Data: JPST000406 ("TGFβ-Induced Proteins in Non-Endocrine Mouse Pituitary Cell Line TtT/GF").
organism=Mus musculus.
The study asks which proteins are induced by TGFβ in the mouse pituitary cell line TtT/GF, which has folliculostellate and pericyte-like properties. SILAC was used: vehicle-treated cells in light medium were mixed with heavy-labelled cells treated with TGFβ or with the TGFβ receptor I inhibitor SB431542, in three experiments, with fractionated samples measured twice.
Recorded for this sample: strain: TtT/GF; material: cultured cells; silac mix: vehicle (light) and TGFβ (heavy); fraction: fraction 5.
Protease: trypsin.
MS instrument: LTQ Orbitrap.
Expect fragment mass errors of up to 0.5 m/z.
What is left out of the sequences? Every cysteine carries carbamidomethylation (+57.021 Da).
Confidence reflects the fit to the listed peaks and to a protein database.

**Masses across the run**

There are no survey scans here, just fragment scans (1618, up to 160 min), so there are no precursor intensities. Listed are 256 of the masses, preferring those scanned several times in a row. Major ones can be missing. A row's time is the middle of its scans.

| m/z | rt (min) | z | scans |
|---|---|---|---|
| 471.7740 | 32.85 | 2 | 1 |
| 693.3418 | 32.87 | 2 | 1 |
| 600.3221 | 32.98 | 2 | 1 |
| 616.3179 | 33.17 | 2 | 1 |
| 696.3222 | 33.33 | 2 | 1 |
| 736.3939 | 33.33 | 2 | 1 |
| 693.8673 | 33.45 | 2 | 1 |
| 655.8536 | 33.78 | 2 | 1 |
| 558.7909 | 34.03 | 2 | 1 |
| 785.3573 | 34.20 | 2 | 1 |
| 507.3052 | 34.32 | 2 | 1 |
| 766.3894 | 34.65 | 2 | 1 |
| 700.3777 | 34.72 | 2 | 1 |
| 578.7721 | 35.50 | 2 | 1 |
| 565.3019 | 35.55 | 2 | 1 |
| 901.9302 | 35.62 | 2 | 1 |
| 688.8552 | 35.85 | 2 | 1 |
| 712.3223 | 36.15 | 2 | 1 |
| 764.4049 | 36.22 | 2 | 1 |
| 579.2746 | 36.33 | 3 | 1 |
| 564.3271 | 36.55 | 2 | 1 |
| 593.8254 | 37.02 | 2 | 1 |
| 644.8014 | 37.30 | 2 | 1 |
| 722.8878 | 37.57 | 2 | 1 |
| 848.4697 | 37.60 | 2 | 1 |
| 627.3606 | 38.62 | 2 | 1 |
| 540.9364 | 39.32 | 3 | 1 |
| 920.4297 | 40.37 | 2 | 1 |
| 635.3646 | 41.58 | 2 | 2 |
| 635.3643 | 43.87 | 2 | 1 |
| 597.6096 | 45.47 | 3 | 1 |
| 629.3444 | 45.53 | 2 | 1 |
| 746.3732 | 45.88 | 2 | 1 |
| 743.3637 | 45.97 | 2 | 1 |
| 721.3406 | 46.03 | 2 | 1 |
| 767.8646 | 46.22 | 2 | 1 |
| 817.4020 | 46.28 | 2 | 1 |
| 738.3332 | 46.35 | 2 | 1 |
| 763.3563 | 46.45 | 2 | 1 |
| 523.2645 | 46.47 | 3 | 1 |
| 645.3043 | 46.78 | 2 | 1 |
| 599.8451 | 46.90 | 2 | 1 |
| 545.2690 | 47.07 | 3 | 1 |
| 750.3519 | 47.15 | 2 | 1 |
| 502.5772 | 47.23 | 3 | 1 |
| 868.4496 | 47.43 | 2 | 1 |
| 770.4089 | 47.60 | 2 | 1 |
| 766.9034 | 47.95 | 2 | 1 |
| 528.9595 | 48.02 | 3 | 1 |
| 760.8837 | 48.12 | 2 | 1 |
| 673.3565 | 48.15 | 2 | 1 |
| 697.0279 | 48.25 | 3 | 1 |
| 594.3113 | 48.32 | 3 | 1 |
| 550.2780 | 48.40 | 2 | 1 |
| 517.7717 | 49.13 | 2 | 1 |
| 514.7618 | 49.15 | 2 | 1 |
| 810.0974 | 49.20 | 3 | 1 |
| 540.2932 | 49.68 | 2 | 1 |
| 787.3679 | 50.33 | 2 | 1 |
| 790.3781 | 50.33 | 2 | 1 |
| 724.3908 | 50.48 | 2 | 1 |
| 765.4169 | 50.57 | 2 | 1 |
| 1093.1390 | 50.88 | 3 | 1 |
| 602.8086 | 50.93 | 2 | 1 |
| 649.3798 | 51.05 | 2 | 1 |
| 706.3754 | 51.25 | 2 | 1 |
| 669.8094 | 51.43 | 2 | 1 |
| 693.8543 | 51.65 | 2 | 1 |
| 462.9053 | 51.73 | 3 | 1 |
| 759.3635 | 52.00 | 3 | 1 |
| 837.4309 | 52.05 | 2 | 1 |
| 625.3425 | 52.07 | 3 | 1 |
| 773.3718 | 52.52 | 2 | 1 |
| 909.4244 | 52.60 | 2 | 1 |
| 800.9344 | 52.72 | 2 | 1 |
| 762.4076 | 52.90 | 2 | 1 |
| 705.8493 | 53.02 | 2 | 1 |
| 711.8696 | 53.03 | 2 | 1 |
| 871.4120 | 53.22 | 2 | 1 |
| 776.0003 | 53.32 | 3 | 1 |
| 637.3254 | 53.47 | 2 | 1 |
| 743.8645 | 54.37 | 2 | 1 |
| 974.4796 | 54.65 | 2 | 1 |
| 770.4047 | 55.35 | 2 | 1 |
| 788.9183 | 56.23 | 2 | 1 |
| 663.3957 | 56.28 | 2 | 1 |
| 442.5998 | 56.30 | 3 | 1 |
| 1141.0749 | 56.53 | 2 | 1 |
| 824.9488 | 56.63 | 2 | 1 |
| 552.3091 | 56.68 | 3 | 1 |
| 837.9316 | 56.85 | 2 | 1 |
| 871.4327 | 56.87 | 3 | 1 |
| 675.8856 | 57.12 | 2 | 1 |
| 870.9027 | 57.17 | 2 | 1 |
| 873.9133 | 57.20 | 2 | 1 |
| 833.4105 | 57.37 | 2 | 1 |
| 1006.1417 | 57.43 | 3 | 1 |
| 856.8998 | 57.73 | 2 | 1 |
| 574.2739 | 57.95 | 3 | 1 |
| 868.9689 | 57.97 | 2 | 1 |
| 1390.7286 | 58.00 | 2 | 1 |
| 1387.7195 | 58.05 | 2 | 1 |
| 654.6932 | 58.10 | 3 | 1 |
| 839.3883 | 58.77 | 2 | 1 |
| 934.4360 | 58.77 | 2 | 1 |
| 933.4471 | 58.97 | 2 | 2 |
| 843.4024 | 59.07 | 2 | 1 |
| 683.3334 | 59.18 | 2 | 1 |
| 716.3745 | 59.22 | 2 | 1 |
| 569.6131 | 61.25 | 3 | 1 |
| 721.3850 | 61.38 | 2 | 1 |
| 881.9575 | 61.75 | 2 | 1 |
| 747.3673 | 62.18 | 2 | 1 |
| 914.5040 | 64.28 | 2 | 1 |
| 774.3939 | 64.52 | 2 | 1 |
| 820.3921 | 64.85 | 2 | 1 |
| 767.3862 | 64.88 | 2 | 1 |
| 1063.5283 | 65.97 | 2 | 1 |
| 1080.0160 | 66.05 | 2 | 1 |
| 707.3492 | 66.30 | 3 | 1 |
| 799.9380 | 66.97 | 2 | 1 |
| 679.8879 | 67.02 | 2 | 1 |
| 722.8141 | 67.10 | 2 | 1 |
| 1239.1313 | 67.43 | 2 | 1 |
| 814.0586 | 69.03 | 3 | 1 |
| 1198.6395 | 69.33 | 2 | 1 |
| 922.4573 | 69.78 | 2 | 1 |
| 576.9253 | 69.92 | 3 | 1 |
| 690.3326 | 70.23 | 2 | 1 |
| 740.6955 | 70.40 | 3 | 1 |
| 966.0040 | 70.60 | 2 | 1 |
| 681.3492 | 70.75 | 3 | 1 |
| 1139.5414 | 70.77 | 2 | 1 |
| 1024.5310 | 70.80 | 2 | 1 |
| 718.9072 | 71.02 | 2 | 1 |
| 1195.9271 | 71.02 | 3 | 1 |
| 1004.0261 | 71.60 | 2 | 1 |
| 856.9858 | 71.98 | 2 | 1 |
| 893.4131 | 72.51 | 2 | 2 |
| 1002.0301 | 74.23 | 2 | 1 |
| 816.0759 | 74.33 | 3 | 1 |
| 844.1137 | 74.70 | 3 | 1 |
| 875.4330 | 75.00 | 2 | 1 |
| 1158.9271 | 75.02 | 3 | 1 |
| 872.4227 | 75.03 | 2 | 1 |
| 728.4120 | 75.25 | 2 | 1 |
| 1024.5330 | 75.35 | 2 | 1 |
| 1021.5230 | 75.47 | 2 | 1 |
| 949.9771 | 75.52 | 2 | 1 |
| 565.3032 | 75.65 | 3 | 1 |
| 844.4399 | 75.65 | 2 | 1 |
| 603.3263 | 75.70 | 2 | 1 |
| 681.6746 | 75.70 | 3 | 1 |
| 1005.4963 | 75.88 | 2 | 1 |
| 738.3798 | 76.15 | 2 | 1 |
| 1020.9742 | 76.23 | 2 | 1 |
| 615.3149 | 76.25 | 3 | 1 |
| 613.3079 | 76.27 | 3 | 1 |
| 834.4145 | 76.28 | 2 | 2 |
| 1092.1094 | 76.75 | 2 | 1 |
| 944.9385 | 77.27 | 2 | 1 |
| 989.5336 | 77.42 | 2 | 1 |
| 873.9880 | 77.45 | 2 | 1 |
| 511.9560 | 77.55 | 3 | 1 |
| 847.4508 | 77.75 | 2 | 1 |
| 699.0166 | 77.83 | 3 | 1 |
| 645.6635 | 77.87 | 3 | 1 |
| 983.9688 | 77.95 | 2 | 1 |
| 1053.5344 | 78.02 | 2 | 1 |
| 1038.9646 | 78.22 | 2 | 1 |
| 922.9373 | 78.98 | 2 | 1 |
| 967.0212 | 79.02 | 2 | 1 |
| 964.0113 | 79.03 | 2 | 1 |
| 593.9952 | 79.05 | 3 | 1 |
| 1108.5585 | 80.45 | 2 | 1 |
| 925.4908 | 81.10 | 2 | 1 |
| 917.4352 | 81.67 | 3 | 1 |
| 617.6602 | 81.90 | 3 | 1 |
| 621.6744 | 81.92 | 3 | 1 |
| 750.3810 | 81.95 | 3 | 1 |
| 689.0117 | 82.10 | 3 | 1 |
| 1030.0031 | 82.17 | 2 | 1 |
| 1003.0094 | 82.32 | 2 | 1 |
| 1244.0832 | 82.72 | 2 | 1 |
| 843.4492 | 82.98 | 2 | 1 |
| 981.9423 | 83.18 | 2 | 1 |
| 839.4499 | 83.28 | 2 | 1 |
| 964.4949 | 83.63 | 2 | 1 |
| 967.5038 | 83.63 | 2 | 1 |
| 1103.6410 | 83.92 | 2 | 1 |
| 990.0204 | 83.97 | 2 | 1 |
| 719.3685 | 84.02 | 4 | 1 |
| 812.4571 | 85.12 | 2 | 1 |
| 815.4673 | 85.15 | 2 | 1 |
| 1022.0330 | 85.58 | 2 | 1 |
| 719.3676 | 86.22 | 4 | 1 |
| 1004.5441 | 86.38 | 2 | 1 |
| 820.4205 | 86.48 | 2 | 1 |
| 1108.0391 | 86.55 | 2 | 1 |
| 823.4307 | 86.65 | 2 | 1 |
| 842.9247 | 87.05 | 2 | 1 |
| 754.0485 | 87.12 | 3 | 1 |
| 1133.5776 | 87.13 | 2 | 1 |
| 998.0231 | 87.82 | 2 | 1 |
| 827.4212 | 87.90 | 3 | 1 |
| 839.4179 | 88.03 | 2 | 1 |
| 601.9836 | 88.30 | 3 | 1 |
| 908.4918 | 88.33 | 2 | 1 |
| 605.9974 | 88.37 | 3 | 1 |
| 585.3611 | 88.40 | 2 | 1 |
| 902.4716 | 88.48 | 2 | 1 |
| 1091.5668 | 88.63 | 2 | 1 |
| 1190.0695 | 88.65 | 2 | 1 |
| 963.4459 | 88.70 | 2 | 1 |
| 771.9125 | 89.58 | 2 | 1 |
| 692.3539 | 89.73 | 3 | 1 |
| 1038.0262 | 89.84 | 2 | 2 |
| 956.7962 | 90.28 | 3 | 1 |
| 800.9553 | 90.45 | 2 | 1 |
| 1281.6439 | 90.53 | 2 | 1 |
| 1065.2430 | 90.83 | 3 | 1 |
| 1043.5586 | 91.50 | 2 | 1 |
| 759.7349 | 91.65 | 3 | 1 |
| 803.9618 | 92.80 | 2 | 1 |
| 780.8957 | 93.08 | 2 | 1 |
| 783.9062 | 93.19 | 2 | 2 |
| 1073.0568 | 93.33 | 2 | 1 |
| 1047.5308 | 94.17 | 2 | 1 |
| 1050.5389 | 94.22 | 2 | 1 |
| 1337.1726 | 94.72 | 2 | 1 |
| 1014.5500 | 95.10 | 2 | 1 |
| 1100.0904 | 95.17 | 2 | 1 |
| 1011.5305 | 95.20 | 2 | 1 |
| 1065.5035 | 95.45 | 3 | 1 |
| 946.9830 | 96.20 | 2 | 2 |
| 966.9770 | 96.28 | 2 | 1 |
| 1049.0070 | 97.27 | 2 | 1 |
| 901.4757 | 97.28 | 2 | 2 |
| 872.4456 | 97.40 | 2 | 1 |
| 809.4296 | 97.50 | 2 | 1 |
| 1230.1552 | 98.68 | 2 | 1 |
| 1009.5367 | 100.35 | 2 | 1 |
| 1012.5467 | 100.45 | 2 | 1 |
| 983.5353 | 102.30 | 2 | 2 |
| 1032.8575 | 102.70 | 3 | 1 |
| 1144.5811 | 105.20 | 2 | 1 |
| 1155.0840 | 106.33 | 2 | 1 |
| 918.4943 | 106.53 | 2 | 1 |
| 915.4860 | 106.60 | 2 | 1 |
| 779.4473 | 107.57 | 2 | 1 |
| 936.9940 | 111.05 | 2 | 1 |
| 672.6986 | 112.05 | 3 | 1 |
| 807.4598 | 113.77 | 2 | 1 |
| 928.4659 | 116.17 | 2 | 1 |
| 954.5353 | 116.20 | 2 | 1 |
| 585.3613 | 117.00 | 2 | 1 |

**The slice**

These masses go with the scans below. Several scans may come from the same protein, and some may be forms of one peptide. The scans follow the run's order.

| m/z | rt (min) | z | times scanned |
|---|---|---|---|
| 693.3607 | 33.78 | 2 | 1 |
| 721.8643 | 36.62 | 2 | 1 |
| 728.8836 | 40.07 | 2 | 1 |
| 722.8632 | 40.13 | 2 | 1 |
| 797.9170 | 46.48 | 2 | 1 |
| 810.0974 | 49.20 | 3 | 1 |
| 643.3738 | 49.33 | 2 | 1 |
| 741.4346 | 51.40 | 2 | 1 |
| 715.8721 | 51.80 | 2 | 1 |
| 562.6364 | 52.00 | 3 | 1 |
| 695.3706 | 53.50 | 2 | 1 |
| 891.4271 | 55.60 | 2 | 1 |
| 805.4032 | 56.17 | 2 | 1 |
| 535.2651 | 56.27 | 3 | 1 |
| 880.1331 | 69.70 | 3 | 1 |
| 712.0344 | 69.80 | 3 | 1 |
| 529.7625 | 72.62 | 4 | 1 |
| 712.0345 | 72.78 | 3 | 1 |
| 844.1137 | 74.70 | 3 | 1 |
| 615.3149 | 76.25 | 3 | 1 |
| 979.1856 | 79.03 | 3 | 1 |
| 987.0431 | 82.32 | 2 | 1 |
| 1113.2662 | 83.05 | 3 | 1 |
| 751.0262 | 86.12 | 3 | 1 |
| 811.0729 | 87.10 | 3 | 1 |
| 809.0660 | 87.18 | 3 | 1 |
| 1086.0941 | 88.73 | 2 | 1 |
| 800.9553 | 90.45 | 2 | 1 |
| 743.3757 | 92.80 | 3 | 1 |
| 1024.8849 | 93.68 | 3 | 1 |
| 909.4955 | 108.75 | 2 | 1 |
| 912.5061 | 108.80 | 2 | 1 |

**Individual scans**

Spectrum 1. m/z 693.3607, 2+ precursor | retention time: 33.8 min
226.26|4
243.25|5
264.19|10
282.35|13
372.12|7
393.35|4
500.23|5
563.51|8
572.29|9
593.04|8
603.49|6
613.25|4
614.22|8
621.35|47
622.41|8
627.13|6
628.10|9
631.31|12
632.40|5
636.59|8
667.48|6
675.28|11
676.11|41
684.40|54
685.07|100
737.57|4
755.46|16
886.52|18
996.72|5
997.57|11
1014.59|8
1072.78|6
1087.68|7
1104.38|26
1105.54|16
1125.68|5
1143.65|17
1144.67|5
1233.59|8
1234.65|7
Explained peaks: 282.35 (y2 +EK(+6)), 621.35 (y5 +PLE), 755.46 (y6 +K(+6)), 886.52 (y7 +M), 1014.59 (y8 +Q), 1143.65 (y9 +E), 572.29 (y9^2), 636.59 (y10^2 +Q), 243.25 (b2 +NQ), 372.12 (b3 +E), 500.23 (b4 +Q), 631.31 (b5 +M), 1233.59 (b10), 264.19 (y2-H2O), 393.35 (y3-H2O), 603.49 (y5-H2O), 737.57 (y6-H2O), 996.72 (y8-H2O), 997.57 (y8-NH3), 1125.68 (y9-H2O), 563.51 (y9-H2O^2), 226.26 (b2-NH3), 613.25 (b5-H2O), 614.22 (b5-NH3), 1087.68 (b9-NH3), 684.40 (precursor-H2O^2), 622.41 (y5+i), 632.40 (b5+i), 1144.67 (y9+i), 1234.65 (b10+i)
Best match: NQEQMK(+6)PLEEK(+6)
Estimated confidence: 99%
From: 26S proteasome regulatory subunit 4 (Psmc1, P62192)

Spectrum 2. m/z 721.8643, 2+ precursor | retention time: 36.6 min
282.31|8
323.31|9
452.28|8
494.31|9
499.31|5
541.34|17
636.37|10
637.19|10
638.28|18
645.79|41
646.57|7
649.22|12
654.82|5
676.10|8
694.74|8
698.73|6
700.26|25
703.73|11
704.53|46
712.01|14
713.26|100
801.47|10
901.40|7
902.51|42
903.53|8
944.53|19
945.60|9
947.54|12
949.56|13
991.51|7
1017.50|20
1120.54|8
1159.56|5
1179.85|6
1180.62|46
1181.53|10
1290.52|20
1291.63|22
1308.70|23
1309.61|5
Explained peaks: 323.31 (y3 +GLK(+6)), 452.28 (y4 +E), 638.28 (y6 +GE), 801.47 (y7 +Y), 902.51 (y8 +T), 1017.50 (y9 +D), 1180.62 (y10 +Y), 1308.70 (y11 +Q), 654.82 (y11^2), 541.34 (b4), 991.51 (b8), 1120.54 (b9 +E), 1290.52 (b11 +GL), 1291.63 (y11-NH3), 1159.56 (b10-H2O), 645.79 (b11^2 or y11-H2O^2), 713.26 (precursor-H2O^2), 903.53 (y8+i), 1181.53 (y10+i), 1309.61 (y11+i)
Best match: K(+6)QYDTYGEEGLK(+6)
Estimated confidence: 99%
From: DnaJ homolog subfamily B member 11 (Dnajb11, Q99KV1)

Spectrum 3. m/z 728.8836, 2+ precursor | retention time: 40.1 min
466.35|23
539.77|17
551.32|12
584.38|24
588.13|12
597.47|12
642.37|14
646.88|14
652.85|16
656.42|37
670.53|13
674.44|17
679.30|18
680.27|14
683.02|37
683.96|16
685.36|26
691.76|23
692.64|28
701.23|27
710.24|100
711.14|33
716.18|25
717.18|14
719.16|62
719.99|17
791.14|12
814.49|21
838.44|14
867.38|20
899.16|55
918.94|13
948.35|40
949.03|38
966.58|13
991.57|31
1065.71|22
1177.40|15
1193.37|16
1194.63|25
Explained peaks: 466.35 (y4), 838.44 (y7 +AWD), 966.58 (y8 +Q), 1065.71 (y9 +V), 1194.63 (y10 +E), 991.57 (b8)
Best match: K(+6)QEVQAWDGEVR(+6)
Estimated confidence: 99%
From: Ubiquitin carboxyl-terminal hydrolase 5 (Usp5, P56399)

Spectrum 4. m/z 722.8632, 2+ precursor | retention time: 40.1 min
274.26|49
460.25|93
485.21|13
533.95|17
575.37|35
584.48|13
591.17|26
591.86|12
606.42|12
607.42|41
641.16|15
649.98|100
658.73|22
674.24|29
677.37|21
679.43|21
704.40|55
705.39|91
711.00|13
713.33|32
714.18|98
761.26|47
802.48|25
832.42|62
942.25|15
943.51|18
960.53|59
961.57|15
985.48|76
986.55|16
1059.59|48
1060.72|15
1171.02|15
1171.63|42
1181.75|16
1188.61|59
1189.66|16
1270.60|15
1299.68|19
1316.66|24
Explained peaks: 274.26 (y2 +VR), 460.25 (y4 +GE), 575.37 (y5 +D), 761.26 (y6 +W), 832.42 (y7 +A), 960.53 (y8 +Q), 1059.59 (y9 +V), 1188.61 (y10 +E), 1316.66 (y11 +Q), 658.73 (y11^2), 485.21 (b4), 985.48 (b8), 1171.63 (b10 +GE), 1270.60 (b11 +V), 943.51 (y8-NH3), 1299.68 (y11-NH3), 714.18 (precursor-H2O^2), 961.57 (y8+i), 986.55 (b8+i), 1060.72 (y9+i), 1189.66 (y10+i)
Best match: KQEVQAWDGEVR
Estimated confidence: 99%
From: Ubiquitin carboxyl-terminal hydrolase 5 (Usp5, P56399)

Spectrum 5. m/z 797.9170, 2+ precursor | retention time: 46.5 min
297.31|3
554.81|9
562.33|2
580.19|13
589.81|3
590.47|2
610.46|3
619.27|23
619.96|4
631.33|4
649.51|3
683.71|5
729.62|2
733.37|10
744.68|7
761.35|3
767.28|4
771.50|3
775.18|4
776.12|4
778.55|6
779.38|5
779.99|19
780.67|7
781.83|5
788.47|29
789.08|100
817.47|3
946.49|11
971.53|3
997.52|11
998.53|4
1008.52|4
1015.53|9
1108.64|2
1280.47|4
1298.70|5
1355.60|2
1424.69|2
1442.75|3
Explained peaks: 297.31 (y3 +GSK(+6)), 580.19 (y5 +PW), 778.55 (y7 +PT), 946.49 (y9 +PA), 1108.64 (y10 +R(+6)), 554.81 (y10^2), 619.27 (y11^2 +E), 733.37 (y13^2 +VE), 817.47 (b7), 1015.53 (b9 +PT), 1298.70 (b11 +PW), 1355.60 (b12 +G), 1442.75 (b13 +S), 562.33 (y5-H2O), 761.35 (y7-NH3), 610.46 (y11-H2O^2), 631.33 (b5-H2O), 997.52 (b9-H2O), 1424.69 (b13-H2O), 789.08 (precursor-H2O^2)
Best match: EVEER(+6)PAPTPWGSK(+6)
Estimated confidence: 99%
From: Actin-related protein 2/3 complex subunit 1B (Arpc1b, Q9WV32)

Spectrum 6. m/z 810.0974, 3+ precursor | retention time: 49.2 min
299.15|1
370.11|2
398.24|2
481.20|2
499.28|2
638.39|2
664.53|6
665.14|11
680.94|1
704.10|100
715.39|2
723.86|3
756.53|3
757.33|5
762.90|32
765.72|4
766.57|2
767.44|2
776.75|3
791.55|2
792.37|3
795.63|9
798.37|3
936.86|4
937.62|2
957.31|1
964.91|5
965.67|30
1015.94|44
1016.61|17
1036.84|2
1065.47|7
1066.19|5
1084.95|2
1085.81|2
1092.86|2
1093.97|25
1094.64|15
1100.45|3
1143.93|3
Explained peaks: 665.14 (y12^2), 936.86 (y17^2), 965.67 (y18^2 +G), 1015.94 (y19^2 +T), 1093.97 (y21^2 +GV), 1143.93 (y22^2 +V), 299.15 (b4), 398.24 (b5 +V), 499.28 (b6 +T), 1100.45 (b12), 762.90 (y22^3 or b16-H2O^2)
Best match: AAVGVTGNDITTPPNK(+6)EPPPSPEK(+6)
Estimated confidence: 90%
From: Microtubule-associated protein 4 (Map4, P27546)

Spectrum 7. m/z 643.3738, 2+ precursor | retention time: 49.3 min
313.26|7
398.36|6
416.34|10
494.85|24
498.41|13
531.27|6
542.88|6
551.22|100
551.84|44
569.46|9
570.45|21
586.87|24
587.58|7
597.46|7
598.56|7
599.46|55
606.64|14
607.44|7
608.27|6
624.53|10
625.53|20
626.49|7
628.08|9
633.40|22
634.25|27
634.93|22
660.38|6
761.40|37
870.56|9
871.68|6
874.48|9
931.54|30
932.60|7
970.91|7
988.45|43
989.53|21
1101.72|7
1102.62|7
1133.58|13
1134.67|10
Explained peaks: 416.34 (y3 +K(+6)EK(+6)), 531.27 (y4 +D), 660.38 (y5 +E), 761.40 (y6 +T), 874.48 (y7 +L), 931.54 (y8 +G), 988.45 (y9 +G), 494.85 (y9^2), 1101.72 (y10 +L), 551.22 (y10^2), 586.87 (y11^2 +A), 870.56 (b9), 1133.58 (b11 +K(+6)E), 398.36 (y3-H2O), 634.25 (precursor-H2O^2), 932.60 (y8+i), 989.53 (y9+i), 1134.67 (b11+i)
Best match: LALGGLTEDK(+6)EK(+6)
Estimated confidence: 99%
From: Golgb1 protein (Golgb1, B2RWW2)

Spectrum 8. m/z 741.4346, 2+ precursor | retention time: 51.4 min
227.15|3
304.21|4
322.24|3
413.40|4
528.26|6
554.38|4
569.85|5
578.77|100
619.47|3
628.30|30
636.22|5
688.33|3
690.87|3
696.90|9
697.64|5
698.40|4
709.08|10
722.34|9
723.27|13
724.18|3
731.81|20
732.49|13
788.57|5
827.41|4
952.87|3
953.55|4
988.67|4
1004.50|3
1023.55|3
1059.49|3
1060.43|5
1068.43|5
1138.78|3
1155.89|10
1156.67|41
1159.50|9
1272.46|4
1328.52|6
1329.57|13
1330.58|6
Explained peaks: 788.57 (y7), 988.67 (y9 +AE), 1059.49 (y10 +A), 1156.67 (y11 +P), 578.77 (y11^2), 628.30 (y12^2 +V), 227.15 (b2 +LL), 1329.57 (b13), 1138.78 (y11-H2O), 619.47 (y12-H2O^2), 732.49 (precursor-H2O^2), 1330.58 (b13+i)
Best match: LLVPAAEGEDSLK(+6)K(+6)
Estimated confidence: 99%
From: KH domain-containing RNA-binding protein QKI (Qki, Q9QYS9)

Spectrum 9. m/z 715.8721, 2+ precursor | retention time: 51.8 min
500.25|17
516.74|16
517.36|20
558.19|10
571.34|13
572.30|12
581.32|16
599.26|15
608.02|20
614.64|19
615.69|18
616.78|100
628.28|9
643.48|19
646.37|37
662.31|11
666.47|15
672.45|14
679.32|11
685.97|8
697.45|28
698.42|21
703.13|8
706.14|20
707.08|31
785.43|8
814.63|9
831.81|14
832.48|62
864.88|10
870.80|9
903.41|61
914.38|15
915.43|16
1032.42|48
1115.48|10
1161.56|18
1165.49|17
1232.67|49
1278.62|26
Explained peaks: 517.36 (y4), 646.37 (y5 +E), 832.48 (y6 +W), 903.41 (y7 +A), 1032.42 (y8 +E), 516.74 (y8^2), 1161.56 (y9 +E), 1232.67 (y10 +A), 616.78 (y10^2), 666.47 (y11^2 +V), 599.26 (b6), 785.43 (b7 +W), 914.38 (b8 +E), 1165.49 (b10 +NH), 1278.62 (b11 +L), 571.34 (a6), 500.25 (a5 or y4-NH3), 581.32 (b6-H2O or y9^2), 707.08 (precursor-H2O^2)
Best match: VVAEEAWENHLK(+6)
Estimated confidence: 99%
From: Ubiquitin carboxyl-terminal hydrolase 15 (Usp15, Q8R5H1)

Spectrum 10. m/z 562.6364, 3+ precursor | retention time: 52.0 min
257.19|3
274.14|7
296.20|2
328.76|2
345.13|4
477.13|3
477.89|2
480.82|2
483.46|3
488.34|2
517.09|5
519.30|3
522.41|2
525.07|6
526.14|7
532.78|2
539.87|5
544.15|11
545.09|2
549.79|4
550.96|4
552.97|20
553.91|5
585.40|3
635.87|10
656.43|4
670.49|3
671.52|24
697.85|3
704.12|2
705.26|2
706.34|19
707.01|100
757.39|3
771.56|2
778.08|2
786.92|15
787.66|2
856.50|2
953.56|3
Explained peaks: 296.20 (y2 +DR(+6)), 522.41 (y4 +PE), 656.43 (y5 +K(+6)), 328.76 (y5^2), 549.79 (y9^2), 585.40 (y10^2 +A), 635.87 (y11^2 +T), 671.52 (y12^2 +A), 707.01 (y13^2 +A), 786.92 (y14^2 +C), 274.14 (b2 +LC), 517.09 (b5 +AAT)
Best match: LCAATATILDK(+6)PEDR(+6)
Estimated confidence: 99%
From: D-dopachrome decarboxylase (Ddt, O35215)

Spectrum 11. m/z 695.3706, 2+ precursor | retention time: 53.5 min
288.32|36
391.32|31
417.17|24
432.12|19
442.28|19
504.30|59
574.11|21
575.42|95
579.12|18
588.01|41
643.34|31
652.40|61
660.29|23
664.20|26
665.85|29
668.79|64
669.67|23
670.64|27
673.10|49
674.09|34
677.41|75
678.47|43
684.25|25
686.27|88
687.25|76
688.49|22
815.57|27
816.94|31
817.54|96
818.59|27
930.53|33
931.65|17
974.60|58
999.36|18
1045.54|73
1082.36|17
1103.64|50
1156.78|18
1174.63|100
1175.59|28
Explained peaks: 391.32 (y3 +THK(+6)), 504.30 (y4 +L), 575.42 (y5 +A), 817.54 (y7 +EI), 930.53 (y8 +L), 1045.54 (y9 +D), 1174.63 (y10 +E), 588.01 (y10^2), 815.57 (b7), 999.36 (b9 +AL), 442.28 (b4-H2O), 684.25 (b6-H2O), 1082.36 (b10-H2O), 432.12 (a4), 686.27 (precursor-H2O^2), 818.59 (y7+i), 931.65 (y8+i), 1175.59 (y10+i)
Best match: SQEDLEIALTHK(+6)
Estimated confidence: 99%
From: Transport and Golgi organization protein 1 homolog (Mia3, Q8BI84)

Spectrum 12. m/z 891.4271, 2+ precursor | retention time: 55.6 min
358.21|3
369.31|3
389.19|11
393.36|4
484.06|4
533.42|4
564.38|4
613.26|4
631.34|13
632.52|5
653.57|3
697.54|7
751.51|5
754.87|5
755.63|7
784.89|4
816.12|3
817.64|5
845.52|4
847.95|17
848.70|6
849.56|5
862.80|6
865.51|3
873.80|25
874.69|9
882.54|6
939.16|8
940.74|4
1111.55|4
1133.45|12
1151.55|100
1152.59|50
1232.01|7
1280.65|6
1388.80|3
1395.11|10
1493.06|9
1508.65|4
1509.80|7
Explained peaks: 653.57 (y5), 1151.55 (y10), 1280.65 (y11 +E), 697.54 (y12^2 +L), 1508.65 (y13 +D), 754.87 (y13^2), 631.34 (b5), 1133.45 (y10-H2O), 484.06 (b4-H2O), 613.26 (b5-H2O), 1111.55 (b10-H2O), 389.19 (b3 or y3), 882.54 (precursor-H2O^2), 632.52 (b5+i), 1152.59 (y10+i)
Best match: CIDLEPDNATTYVHK(+6)
Estimated confidence: 99%
From: Mitochondrial import receptor subunit TOM70 (Tomm70, Q9CZW5)

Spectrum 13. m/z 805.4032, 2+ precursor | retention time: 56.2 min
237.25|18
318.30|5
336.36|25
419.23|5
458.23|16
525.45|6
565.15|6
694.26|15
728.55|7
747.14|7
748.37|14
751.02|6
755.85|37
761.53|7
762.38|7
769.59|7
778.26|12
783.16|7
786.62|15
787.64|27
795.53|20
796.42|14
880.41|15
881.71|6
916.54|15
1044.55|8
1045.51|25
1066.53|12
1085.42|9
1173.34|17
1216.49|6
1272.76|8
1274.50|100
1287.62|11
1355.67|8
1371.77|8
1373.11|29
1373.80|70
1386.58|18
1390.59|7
Explained peaks: 525.45 (y5), 916.54 (y8 +DFE), 1045.51 (y9 +E), 1173.34 (y10 +Q), 1274.50 (y11 +T), 1373.80 (y12 +V), 755.85 (y13^2 +H), 237.25 (b2 +VH), 336.36 (b3 +V), 565.15 (b5 +TQ), 694.26 (b6 +E), 1085.42 (b9 +DFE), 1216.49 (b10 +M), 1287.62 (b11 +A), 1386.58 (b12 +V), 1355.67 (y12-H2O), 318.30 (b3-H2O), 419.23 (b4-H2O)
Best match: VHVTQEDFEMAVAK(+6)
Estimated confidence: 99%
From: 26S proteasome regulatory subunit 8 (Psmc5, P62196)

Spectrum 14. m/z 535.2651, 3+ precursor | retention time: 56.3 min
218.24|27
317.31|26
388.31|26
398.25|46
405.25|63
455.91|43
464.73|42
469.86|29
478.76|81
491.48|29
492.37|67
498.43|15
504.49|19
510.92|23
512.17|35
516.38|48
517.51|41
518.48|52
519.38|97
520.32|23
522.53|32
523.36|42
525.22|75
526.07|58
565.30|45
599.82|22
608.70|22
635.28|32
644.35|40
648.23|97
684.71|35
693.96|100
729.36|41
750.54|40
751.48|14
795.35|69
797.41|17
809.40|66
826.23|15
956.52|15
Explained peaks: 218.24 (y2 +AK), 317.31 (y3 +V), 388.31 (y4 +A), 519.38 (y5 +M), 648.23 (y6 +E), 795.35 (y7 +F), 398.25 (y7^2), 455.91 (y8^2 +D), 565.30 (b5), 809.40 (b7 +ED), 405.25 (b7^2), 956.52 (b8 +F), 478.76 (b8^2), 608.70 (b10^2 +EM), 644.35 (b11^2 +A), 693.96 (b12^2 +V), 729.36 (b13^2 +A), 469.86 (b8-H2O^2), 599.82 (b10-H2O^2), 635.28 (y11^2 or b11-H2O^2), 684.71 (y12^2 or b12-H2O^2)
Best match: VHVTQEDFEMAVAK
Estimated confidence: 99%
From: 26S proteasome regulatory subunit 8 (Psmc5, P62196)

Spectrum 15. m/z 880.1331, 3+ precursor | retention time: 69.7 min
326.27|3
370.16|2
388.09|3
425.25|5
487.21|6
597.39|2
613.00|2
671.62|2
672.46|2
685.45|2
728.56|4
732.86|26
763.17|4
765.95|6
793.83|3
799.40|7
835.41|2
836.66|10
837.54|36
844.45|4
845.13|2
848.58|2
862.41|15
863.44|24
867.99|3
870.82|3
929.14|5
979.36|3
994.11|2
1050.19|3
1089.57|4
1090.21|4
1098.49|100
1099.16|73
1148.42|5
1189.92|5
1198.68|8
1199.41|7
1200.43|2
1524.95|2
Explained peaks: 1524.95 (y13), 763.17 (y13^2), 1050.19 (y18^2), 1098.49 (y19^2 +P), 732.86 (y19^3), 1148.42 (y20^2 +V), 765.95 (y20^3), 1198.68 (y21^2 +T), 862.41 (y8-H2O), 863.44 (y8-NH3), 672.46 (y12-H2O^2), 1089.57 (y19-H2O^2), 836.66 (y22-H2O^3), 326.27 (b3-H2O), 425.25 (b4-H2O)
Best match: LETVPLECGDYHPLK(+6)PITVTESK(+6)
Estimated confidence: 90%
From: VPS35 endosomal protein-sorting factor-like (Vps35l, Q8BWQ6)

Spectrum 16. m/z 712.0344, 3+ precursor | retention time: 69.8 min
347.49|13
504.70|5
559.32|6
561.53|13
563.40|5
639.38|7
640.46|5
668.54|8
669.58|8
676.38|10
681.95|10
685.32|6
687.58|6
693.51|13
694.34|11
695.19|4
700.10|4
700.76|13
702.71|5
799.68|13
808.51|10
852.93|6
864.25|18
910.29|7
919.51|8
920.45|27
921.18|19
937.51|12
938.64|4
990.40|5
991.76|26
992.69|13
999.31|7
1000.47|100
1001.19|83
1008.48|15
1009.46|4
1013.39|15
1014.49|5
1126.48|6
Explained peaks: 559.32 (y4), 693.51 (y5 +K(+6)), 347.49 (y5^2), 808.51 (y6 +D), 937.51 (y7 +E), 1008.48 (y8 +A), 504.70 (y8^2), 561.53 (y9^2 +L), 799.68 (y13^2), 864.25 (y14^2 +E), 1000.47 (y16^2 +CL), 1013.39 (b8), 1126.48 (b9 +L), 852.93 (b14^2), 910.29 (b15^2 +N), 676.38 (y5-NH3), 919.51 (y7-H2O), 920.45 (y15^2 or y7-NH3), 991.76 (b16^2 or y16-H2O^2), 938.64 (y7+i), 1009.46 (y8+i), 1014.49 (b8+i)
Best match: K(+6)CLELFSELAEDK(+6)ENYK(+6)
Estimated confidence: 99%
From: Heat shock protein HSP 90-beta (Hsp90ab1, P11499)

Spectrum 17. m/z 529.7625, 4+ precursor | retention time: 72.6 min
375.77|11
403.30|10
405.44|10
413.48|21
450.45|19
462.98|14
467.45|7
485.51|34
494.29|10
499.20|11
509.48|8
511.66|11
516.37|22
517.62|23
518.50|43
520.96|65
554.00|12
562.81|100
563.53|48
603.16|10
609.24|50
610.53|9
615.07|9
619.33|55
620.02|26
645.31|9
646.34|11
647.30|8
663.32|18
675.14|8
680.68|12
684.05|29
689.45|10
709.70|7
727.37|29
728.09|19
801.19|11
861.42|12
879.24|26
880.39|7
Explained peaks: 405.44 (y6^2), 462.98 (y7^2 +D), 562.81 (y9^2 +AE), 619.33 (y10^2 +L), 413.48 (y10^3), 684.05 (y11^2 +E), 727.37 (y12^2 +S), 485.51 (y12^3), 801.19 (y13^2 +F), 403.30 (b3 +CLE), 516.37 (b4 +L), 663.32 (b5 +F), 879.24 (b7 +SE), 675.14 (y11-H2O^2), 861.42 (b7-H2O), 375.77 (y9^3 or b6^2), 645.31 (b5-H2O or b11-H2O^2), 880.39 (b7+i)
Best match: CLELFSELAEDKENYKK
Estimated confidence: 99%
From: Heat shock protein HSP 90-beta (Hsp90ab1, P11499)

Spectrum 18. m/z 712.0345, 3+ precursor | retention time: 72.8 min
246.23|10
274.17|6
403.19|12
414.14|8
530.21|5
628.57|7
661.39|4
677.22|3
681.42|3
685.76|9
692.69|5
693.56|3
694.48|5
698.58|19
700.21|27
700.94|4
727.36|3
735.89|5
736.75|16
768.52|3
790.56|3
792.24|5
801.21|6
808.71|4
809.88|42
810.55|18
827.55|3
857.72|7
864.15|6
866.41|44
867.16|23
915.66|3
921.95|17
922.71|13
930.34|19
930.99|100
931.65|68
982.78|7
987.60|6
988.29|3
Against scan 17, the neutral mass is about 18.06 Da heavier. Shared peaks include that scan's b3. Moved by the same mass, divided by the ion's charge: scan 17's y6^2 to 414.14, y10^2 to 628.57, y12^2 to 736.75, y13^2 to 809.88.
Explained peaks: 827.55 (y6), 414.14 (y6^2), 628.57 (y10^2), 736.75 (y12^2 +SE), 809.88 (y13^2 +F), 866.41 (y14^2 +L), 930.99 (y15^2 +E), 987.60 (y16^2 +L), 274.17 (b2 +CL), 403.19 (b3 +E), 921.95 (y15-H2O^2), 246.23 (a2)
Best match: CLELFSELAEDK(+6)ENYK(+6)K(+6)
Estimated confidence: 99%
From: Heat shock protein HSP 90-beta (Hsp90ab1, P11499)

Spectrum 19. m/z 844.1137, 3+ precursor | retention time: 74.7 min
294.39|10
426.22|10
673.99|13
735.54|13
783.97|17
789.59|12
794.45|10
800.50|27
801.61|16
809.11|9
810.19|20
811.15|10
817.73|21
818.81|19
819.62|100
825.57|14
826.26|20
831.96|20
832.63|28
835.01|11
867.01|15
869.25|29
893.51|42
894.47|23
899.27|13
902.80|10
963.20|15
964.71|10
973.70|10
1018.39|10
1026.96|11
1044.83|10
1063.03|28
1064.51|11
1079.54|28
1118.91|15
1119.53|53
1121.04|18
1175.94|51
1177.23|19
Explained peaks: 294.39 (y2 +LR(+6)), 735.54 (y6), 964.71 (y8 +TQ), 1079.54 (y9 +D), 819.62 (y15^2), 869.25 (y16^2 +V), 794.45 (b7), 893.51 (b8 +V), 783.97 (b15^2), 963.20 (b18^2 +TQE), 1026.96 (b19^2 +Q), 1118.91 (b21^2 +AI), 1175.94 (b22^2 +L), 673.99 (b13-H2O^2), 825.57 (b16-H2O^2), 894.47 (b8+i)
Best match: YHVPVVVVPEGSTSDTQEQAILR(+6)
Estimated confidence: 90%
From: Dolichyl-diphosphooligosaccharide--protein glycosyltransferase subunit 2 (Rpn2, Q9DBG6)

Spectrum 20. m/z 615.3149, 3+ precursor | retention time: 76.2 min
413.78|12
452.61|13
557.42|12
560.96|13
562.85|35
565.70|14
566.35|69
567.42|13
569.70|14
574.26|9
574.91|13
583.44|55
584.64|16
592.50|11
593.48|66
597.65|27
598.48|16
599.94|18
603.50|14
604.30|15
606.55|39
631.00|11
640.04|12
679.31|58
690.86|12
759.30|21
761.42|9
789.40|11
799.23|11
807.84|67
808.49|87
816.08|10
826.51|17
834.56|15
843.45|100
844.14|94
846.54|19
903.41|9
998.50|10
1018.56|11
Explained peaks: 566.35 (y5), 679.31 (y6 +I), 826.51 (y7 +F), 413.78 (y7^2), 998.50 (y9 +GD), 690.86 (y13^2), 759.30 (y14^2 +H), 807.84 (y15^2 +P), 843.45 (y16^2 +A), 562.85 (y16^3), 903.41 (b10), 1018.56 (b11 +D), 583.44 (b12^2 +F), 640.04 (b13^2 +I), 761.42 (b15^2 +NE), 574.26 (b12-H2O^2), 631.00 (b13-H2O^2), 846.54 (b17^2 or b9), 567.42 (y5+i)
Best match: SAAPHPGDIGDFINEGLK(+6)
Estimated confidence: 99%
From: Cadherin-2 (Cdh2, P15116)

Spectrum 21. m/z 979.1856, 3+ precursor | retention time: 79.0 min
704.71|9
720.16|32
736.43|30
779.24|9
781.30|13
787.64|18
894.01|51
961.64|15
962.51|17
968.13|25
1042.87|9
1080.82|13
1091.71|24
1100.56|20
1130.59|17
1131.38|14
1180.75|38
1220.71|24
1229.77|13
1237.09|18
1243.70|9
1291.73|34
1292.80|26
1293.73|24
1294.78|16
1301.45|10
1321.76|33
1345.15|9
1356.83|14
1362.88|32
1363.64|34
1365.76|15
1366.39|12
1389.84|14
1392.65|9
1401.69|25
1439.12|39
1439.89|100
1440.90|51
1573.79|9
Explained peaks: 736.43 (y7), 1080.82 (y10 +TQD), 1243.70 (y11 +Y), 1439.89 (y13 +PV), 720.16 (y13^2), 1573.79 (y14 +K(+6)), 1130.59 (y21^2), 1237.09 (y23^2 +IV), 1301.45 (y24^2 +E), 1365.76 (y25^2 +E), 1401.69 (y26^2 +A), 1091.71 (b10), 1220.71 (b11 +E), 1291.73 (b12 +A), 1362.88 (b13 +A), 1100.56 (b20^2), 962.51 (y9-NH3), 787.64 (y14^2 or b21^3), 961.64 (b9-NH3 or y9-H2O), 1356.83 (b25^2 or y25-H2O^2), 1292.80 (b12+i), 1440.90 (y13+i)
Best match: K(+6)AEEIVNGMIEAAK(+6)PVYTQDCPLAAAK(+6)
Estimated confidence: 99%
From: Alanine--tRNA ligase, cytoplasmic (Aars1, Q8BGQ7)

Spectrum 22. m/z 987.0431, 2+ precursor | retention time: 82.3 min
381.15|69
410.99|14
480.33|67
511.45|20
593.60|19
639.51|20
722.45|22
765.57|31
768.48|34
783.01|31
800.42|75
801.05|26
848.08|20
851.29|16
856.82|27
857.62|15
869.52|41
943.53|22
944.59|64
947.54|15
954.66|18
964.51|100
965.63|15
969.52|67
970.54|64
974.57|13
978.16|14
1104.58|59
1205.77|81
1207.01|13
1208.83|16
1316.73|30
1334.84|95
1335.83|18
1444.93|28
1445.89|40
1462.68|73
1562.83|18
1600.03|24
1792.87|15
Explained peaks: 765.57 (y6), 1104.58 (y9 +LPE), 1205.77 (y10 +T), 1334.84 (y11 +E), 1462.68 (y12 +Q), 1600.03 (y13 +H), 800.42 (y13^2), 511.45 (b4), 639.51 (b5 +Q), 768.48 (b6 +E), 869.52 (b7 +T), 1208.83 (b10 +LPE), 1562.83 (b13 +QLL), 974.57 (y8-NH3), 1444.93 (y12-H2O), 848.08 (y14-H2O^2), 964.51 (b8-H2O), 954.66 (a8), 978.16 (precursor-H2O^2), 1335.83 (y11+i)
Best match: FLLHQETLPEQLLTER(+6)
Estimated confidence: 99%
From: Nuclear pore complex protein Nup133 (Nup133, Q8R0G9)

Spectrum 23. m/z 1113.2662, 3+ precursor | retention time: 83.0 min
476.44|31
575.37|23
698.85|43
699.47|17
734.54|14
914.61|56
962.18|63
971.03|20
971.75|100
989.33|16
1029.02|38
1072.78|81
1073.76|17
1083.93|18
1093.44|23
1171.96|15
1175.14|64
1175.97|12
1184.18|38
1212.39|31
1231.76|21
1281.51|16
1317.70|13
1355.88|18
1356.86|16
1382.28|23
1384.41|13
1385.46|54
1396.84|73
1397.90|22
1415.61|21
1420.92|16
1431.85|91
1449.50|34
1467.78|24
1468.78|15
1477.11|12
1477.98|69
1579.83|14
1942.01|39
Explained peaks: 476.44 (y4), 575.37 (y5 +V), 914.61 (y8 +PIE), 1072.78 (y10 +TG), 1171.96 (y11 +V), 1396.84 (y13 +PQ), 698.85 (y13^2), 1467.78 (y14 +A), 734.54 (y14^2), 962.18 (y18^2), 1029.02 (y19^2 +K(+6)), 1093.44 (y20^2 +E), 1175.14 (y21^2 +Y), 1231.76 (y22^2 +I), 1385.46 (y25^2 +GSY), 1420.92 (y26^2 +A), 1449.50 (y27^2 +G), 1477.98 (y28^2 +G), 989.33 (b11), 1281.51 (b13 +YE), 1415.61 (b14 +K(+6)), 1942.01 (b19), 1083.93 (b21^2 +PQ), 1184.18 (b23^2 +VT), 1212.39 (b24^2 +G), 1317.70 (b26^2 +PI), 1382.28 (b27^2 +E), 1431.85 (b28^2 +V), 971.75 (y9 or b19^2), 1073.76 (y10+i), 1397.90 (y13+i), 1468.78 (y14+i)
Best match: GVNIGGAGSYIYEK(+6)PQTEAPQVTGPIEVPVVR(+6)
Estimated confidence: 99%
From: Cysteine-rich protein 2 (Crip2, Q9DCT8)

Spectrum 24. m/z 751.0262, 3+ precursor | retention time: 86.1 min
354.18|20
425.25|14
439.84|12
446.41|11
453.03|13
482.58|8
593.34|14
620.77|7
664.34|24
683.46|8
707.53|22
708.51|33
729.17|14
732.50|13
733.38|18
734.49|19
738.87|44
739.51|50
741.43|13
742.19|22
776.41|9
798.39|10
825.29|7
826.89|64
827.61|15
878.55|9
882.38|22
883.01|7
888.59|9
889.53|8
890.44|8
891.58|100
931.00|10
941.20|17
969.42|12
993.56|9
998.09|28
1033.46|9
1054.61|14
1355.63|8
Explained peaks: 446.41 (y3 +HQR(+6)), 593.34 (y4 +F), 664.34 (y5 +A), 878.55 (y7 +TL), 439.84 (y7^2), 993.56 (y8 +D), 683.46 (y10^2 +WW), 798.39 (y12^2 +TE), 826.89 (y13^2 +G), 891.58 (y14^2 +E), 941.20 (y15^2 +V), 969.42 (y16^2 +G), 998.09 (y17^2 +G), 1033.46 (y18^2 +A), 708.51 (y19^3 +G), 738.87 (y11-H2O^2), 882.38 (y14-H2O^2), 354.18 (b5-NH3), 620.77 (b12-H2O^2), 1355.63 (b13-H2O)
Best match: QGAGGVEGTEWWDTLAFHQR(+6)
Estimated confidence: 99%
From: Chondroitin sulfate proteoglycan 4 (Cspg4, Q8VHY0)

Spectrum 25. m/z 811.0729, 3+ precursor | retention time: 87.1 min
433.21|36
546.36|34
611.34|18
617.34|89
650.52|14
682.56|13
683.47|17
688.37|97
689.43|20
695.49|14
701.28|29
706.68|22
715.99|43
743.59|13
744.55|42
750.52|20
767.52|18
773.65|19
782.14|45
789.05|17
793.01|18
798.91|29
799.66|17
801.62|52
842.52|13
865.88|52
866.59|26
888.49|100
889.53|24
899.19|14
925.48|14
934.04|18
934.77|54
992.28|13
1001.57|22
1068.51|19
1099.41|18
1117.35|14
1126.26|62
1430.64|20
Explained peaks: 433.21 (y3 +HDR(+6)), 546.36 (y4 +L), 617.34 (y5 +A), 688.37 (y6 +A), 801.62 (y7 +L), 888.49 (y8 +S), 1001.57 (y9 +I), 865.88 (y16^2), 934.77 (y17^2 +H), 992.28 (y18^2 +D), 695.49 (y19^3 +T), 744.55 (y20^3 +F), 773.65 (y21^3 +S), 701.28 (b6), 1099.41 (b10), 1430.64 (b13 +MEA), 715.99 (b13^2), 1068.51 (b20^2), 1126.26 (b21^2 +D), 925.48 (y17-H2O^2), 689.43 (y6+i), 889.53 (y8+i)
Best match: LSFTDHPTAEMEAISLAALHDR(+6)
Estimated confidence: 99%
From: Phosphoribosylformylglycinamidine synthase (Pfas, Q5SUR0)

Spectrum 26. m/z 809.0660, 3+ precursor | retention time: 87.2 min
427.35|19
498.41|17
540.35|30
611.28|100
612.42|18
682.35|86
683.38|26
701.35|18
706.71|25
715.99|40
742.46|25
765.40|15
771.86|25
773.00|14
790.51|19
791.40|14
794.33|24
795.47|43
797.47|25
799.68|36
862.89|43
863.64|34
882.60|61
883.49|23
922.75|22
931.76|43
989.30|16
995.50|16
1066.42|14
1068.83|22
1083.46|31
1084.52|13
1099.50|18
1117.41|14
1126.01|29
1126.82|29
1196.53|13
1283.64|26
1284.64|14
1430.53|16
Compared with scan 25, the neutral mass is about 6.02 Da lighter. Recurring here: scan 25's b6, b10, b13, b13^2, b20^2 and b21^2. Shifted by that mass: that scan's y3 to 427.35, y4 to 540.35, y5 to 611.28, y6 to 682.35, y7 to 795.47.
Explained peaks: 427.35 (y3 +HDR), 540.35 (y4 +L), 611.28 (y5 +A), 682.35 (y6 +A), 795.47 (y7 +L), 882.60 (y8 +S), 995.50 (y9 +I), 498.41 (y9^2), 1066.42 (y10 +A), 862.89 (y16^2), 931.76 (y17^2 +H), 989.30 (y18^2 +D), 742.46 (y20^3 +FT), 701.35 (b6), 1099.50 (b10), 1430.53 (b13 +MEA), 715.99 (b13^2), 1068.83 (b20^2), 1126.01 (b21^2 +D), 612.42 (y5+i), 883.49 (y8+i)
Best match: LSFTDHPTAEMEAISLAALHDR
Estimated confidence: 99%
From: Phosphoribosylformylglycinamidine synthase (Pfas, Q5SUR0)

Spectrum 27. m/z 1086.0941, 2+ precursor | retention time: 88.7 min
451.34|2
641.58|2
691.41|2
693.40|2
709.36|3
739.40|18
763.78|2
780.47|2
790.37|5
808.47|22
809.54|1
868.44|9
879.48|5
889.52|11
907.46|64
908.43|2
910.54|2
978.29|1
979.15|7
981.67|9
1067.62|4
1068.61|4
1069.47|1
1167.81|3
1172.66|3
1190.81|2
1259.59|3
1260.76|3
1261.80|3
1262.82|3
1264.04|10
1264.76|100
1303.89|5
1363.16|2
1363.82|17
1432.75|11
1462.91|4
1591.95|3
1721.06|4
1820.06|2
Explained peaks: 739.40 (y7), 868.44 (y8 +E), 981.67 (y9 +I), 1167.81 (y11 +SV), 1264.76 (y12 +P), 1363.82 (y13 +V), 1462.91 (y14 +V), 1591.95 (y15 +E), 1721.06 (y16 +E), 1820.06 (y17 +V), 910.54 (y17^2), 979.15 (y18^2 +H), 451.34 (b4), 709.36 (b6 +EE), 808.47 (b7 +V), 907.46 (b8 +V), 1190.81 (b11 +PSV), 1303.89 (b12 +I), 1432.75 (b13 +E), 691.41 (b6-H2O), 790.37 (b7-H2O), 889.52 (b8-H2O), 1172.66 (b11-H2O), 879.48 (a8), 809.54 (b7+i), 908.43 (b8+i)
Best match: TLHVEEVVPSVIEPSFGLGR(+6)
Estimated confidence: 99%
From: Glycine--tRNA ligase (Gars1, Q9CZD3)

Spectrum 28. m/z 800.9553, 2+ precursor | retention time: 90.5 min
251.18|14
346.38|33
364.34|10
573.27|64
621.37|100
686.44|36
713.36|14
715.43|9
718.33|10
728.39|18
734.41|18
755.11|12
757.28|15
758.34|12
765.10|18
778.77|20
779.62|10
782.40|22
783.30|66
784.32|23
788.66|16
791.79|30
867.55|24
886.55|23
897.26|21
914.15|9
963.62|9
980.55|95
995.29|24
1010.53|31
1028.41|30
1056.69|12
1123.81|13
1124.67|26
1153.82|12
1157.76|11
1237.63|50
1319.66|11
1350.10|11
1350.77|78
Explained peaks: 621.37 (y5), 734.41 (y6 +I), 1124.67 (y9 +ENF), 1237.63 (y10 +I), 1350.77 (y11 +I), 251.18 (b2 +HL), 364.34 (b3 +I), 867.55 (b7), 980.55 (b8 +I), 1319.66 (b11 +PLE), 963.62 (b8-NH3), 791.79 (precursor-H2O^2)
Best match: HLIIENFIPLEEK(+6)
Estimated confidence: 99%
From: Kinesin-like protein KIF3B (Kif3b, Q61771)

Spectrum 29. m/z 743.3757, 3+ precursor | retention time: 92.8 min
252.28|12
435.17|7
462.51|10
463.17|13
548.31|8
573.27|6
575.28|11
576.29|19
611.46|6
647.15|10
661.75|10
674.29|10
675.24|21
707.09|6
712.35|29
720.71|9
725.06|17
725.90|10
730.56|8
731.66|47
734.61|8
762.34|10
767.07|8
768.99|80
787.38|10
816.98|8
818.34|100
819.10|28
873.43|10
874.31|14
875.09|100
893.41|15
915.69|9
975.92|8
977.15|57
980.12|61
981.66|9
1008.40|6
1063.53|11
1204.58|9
Explained peaks: 252.28 (y2 +AR(+6)), 762.34 (y6), 893.41 (y7 +M), 1063.53 (y9 +GI), 611.46 (y11^2 +SA), 661.75 (y12^2 +T), 712.35 (y13^2 +T), 768.99 (y14^2 +L), 818.34 (y15^2 +V), 875.09 (y16^2 +I), 977.15 (y18^2 +GF), 463.17 (b4-NH3), 575.28 (b5-H2O), 576.29 (b5-NH3), 674.29 (b6-H2O), 787.38 (b7-H2O), 725.06 (b14-H2O^2), 915.69 (b17-H2O^2), 980.12 (b18-H2O^2), 1204.58 (y11-NH3 or b12-H2O)
Best match: QFGFIVLTTSAGIMDHEEAR(+6)
Estimated confidence: 99%
From: Small ribosomal subunit protein uS8 (Rps15a, P62245)

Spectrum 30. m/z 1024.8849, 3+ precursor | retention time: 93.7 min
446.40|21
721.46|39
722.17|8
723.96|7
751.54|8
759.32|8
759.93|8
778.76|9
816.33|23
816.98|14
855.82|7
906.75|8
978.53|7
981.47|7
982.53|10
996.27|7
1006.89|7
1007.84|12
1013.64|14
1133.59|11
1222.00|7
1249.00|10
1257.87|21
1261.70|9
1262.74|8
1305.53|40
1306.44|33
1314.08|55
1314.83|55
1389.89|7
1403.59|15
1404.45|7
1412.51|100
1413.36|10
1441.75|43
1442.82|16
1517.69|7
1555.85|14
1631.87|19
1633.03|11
Explained peaks: 446.40 (y4), 1441.75 (y13), 721.46 (y13^2), 1555.85 (y14 +N), 778.76 (y14^2), 906.75 (y17^2 +QGA), 1133.59 (b11), 1261.70 (b12 +Q), 1389.89 (b13 +Q), 723.96 (b14^2 +G), 1517.69 (b15 +A), 1631.87 (b16 +N), 816.33 (b16^2), 978.53 (b19^2 +PNL), 1222.00 (b23^2), 1257.87 (b24^2 +A), 1314.08 (b25^2 +L), 1412.51 (b27^2 +PV), 855.82 (b17-H2O^2), 759.32 (y7 or b15^2), 1249.00 (b24-H2O^2 or b24-NH3^2), 1305.53 (b25-H2O^2 or b25-NH3^2), 1403.59 (b27-H2O^2 or b27-NH3^2), 1262.74 (b12+i), 1442.82 (y13+i), 1633.03 (b16+i)
Best match: HGLANLTAELLQQGANPNLQTEEALPVPK(+6)
Estimated confidence: 90%
From: Rabankyrin-5 (Ankfy1, Q810B6)

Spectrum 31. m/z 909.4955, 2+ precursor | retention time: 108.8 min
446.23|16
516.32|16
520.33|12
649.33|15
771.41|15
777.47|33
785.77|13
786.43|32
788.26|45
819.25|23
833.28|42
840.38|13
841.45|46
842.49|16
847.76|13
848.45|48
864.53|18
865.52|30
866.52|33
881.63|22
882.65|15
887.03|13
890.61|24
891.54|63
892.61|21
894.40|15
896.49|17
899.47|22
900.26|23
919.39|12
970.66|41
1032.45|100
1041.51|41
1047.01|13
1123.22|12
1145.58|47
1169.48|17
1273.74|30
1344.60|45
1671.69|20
Explained peaks: 520.33 (y4), 649.33 (y5 +E), 777.47 (y6 +Q), 848.45 (y7 +A), 919.39 (y8 +A), 1032.45 (y9 +I), 1145.58 (y10 +I), 1273.74 (y11 +Q), 1344.60 (y12 +A), 786.43 (b8), 899.47 (b9 +I), 970.66 (b10 +A), 1041.51 (b11 +A), 1169.48 (b12 +Q), 1671.69 (b16), 881.63 (b9-H2O), 446.23 (a5), 900.26 (precursor-H2O^2), 882.65 (b9-H2O+i)
Best match: FVGGIAQIIAAQEEMLK
Estimated confidence: 99%
From: a variant or close relative of Talin-1 (Tln1, P26039)

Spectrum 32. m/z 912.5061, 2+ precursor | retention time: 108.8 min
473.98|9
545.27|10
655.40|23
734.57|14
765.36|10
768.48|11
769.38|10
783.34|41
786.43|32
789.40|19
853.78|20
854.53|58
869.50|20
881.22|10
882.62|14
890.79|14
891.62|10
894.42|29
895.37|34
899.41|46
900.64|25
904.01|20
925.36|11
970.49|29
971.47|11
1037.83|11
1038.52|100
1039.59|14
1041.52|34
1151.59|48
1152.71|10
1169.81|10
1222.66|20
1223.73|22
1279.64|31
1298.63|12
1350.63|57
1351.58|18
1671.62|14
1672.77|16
Compared with scan 31, this peptide measures about 6.02 Da heavier. The peaks in common include that scan's b8, b9, b10 and b11. Moved by the same mass: scan 31's y6 to 783.34, y7 to 854.53, y8 to 925.36, y9 to 1038.52, y10 to 1151.59.
Explained peaks: 783.34 (y6), 854.53 (y7 +A), 925.36 (y8 +A), 1038.52 (y9 +I), 1151.59 (y10 +I), 1279.64 (y11 +Q), 1350.63 (y12 +A), 789.40 (y15^2 +GGI), 545.27 (b6), 786.43 (b8 +QI), 899.41 (b9 +I), 970.49 (b10 +A), 1041.52 (b11 +A), 1298.63 (b13 +QE), 765.36 (y6-H2O), 768.48 (b8-H2O), 655.40 (y5 or b7-H2O), 971.47 (b10+i), 1039.59 (y9+i), 1152.71 (y10+i), 1351.58 (y12+i)
Best match: FVGGIAQIIAAQEEMLK(+6)
Estimated confidence: 99%
From: a variant or close relative of Talin-1 (Tln1, P26039)

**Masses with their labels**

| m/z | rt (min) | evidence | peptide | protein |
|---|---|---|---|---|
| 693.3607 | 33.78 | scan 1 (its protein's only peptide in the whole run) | NQEQMK(+6)PLEEK(+6) | Psmc1 (rests on one peptide) |
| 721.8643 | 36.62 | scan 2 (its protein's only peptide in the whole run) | K(+6)QYDTYGEEGLK(+6) | Dnajb11 (rests on one peptide) |
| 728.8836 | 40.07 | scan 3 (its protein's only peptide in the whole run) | K(+6)QEVQAWDGEVR(+6) | Usp5 (rests on one peptide) |
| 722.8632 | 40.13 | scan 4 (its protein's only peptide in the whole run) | KQEVQAWDGEVR | Usp5 (rests on one peptide) |
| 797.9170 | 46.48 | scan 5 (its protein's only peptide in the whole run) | EVEER(+6)PAPTPWGSK(+6) | Arpc1b (rests on one peptide) |
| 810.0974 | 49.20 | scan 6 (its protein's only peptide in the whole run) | AAVGVTGNDITTPPNK(+6)EPPPSPEK(+6) | Map4 (rests on one peptide) |
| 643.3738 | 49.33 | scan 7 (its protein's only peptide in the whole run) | LALGGLTEDK(+6)EK(+6) | Golgb1 (rests on one peptide) |
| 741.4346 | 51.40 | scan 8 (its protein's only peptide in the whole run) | LLVPAAEGEDSLK(+6)K(+6) | Qki (rests on one peptide) |
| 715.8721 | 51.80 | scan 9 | VVAEEAWENHLK(+6) | Usp15 |
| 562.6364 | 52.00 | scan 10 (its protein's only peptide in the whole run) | LCAATATILDK(+6)PEDR(+6) | Ddt (rests on one peptide) |
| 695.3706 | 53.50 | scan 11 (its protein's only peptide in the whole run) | SQEDLEIALTHK(+6) | Mia3 (rests on one peptide) |
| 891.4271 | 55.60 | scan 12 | CIDLEPDNATTYVHK(+6) | Tomm70 |
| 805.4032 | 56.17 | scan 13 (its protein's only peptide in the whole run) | VHVTQEDFEMAVAK(+6) | Psmc5 (rests on one peptide) |
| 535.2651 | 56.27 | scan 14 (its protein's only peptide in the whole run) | VHVTQEDFEMAVAK | Psmc5 (rests on one peptide) |
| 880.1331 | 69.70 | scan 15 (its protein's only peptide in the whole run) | LETVPLECGDYHPLK(+6)PITVTESK(+6) | Vps35l (rests on one peptide) |
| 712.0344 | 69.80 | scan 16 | K(+6)CLELFSELAEDK(+6)ENYK(+6) | Hsp90ab1 |
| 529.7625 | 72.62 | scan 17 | CLELFSELAEDKENYKK | Hsp90ab1 |
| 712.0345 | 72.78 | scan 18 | CLELFSELAEDK(+6)ENYK(+6)K(+6) | Hsp90ab1 |
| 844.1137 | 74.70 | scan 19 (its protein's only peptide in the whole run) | YHVPVVVVPEGSTSDTQEQAILR(+6) | Rpn2 (rests on one peptide) |
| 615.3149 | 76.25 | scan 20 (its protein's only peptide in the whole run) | SAAPHPGDIGDFINEGLK(+6) | Cdh2 (rests on one peptide) |
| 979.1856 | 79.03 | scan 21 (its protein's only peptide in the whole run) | K(+6)AEEIVNGMIEAAK(+6)PVYTQDCPLAAAK(+6) | Aars1 (rests on one peptide) |
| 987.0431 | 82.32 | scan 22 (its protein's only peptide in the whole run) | FLLHQETLPEQLLTER(+6) | Nup133 (rests on one peptide) |
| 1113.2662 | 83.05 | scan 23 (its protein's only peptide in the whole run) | GVNIGGAGSYIYEK(+6)PQTEAPQVTGPIEVPVVR(+6) | Crip2 (rests on one peptide) |
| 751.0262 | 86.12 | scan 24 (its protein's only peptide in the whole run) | QGAGGVEGTEWWDTLAFHQR(+6) | Cspg4 (rests on one peptide) |
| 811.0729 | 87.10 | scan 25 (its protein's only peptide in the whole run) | LSFTDHPTAEMEAISLAALHDR(+6) | Pfas (rests on one peptide) |
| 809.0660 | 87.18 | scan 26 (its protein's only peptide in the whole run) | LSFTDHPTAEMEAISLAALHDR | Pfas (rests on one peptide) |
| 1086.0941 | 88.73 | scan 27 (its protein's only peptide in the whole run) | TLHVEEVVPSVIEPSFGLGR(+6) | Gars1 (rests on one peptide) |
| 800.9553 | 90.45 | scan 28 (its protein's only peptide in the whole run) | HLIIENFIPLEEK(+6) | Kif3b (rests on one peptide) |
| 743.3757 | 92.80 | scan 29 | QFGFIVLTTSAGIMDHEEAR(+6) | Rps15a |
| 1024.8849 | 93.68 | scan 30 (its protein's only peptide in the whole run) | HGLANLTAELLQQGANPNLQTEEALPVPK(+6) | Ankfy1 (rests on one peptide) |
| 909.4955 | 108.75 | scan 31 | FVGGIAQIIAAQEEMLK | a variant or close relative of Tln1 |
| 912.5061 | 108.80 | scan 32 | FVGGIAQIIAAQEEMLK(+6) | a variant or close relative of Tln1 |

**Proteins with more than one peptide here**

- Scans 16, 17 and 18: 2 peptides of Heat shock protein HSP 90-beta (Hsp90ab1, P11499). These scans cover residues 411-428 of its 724 residues.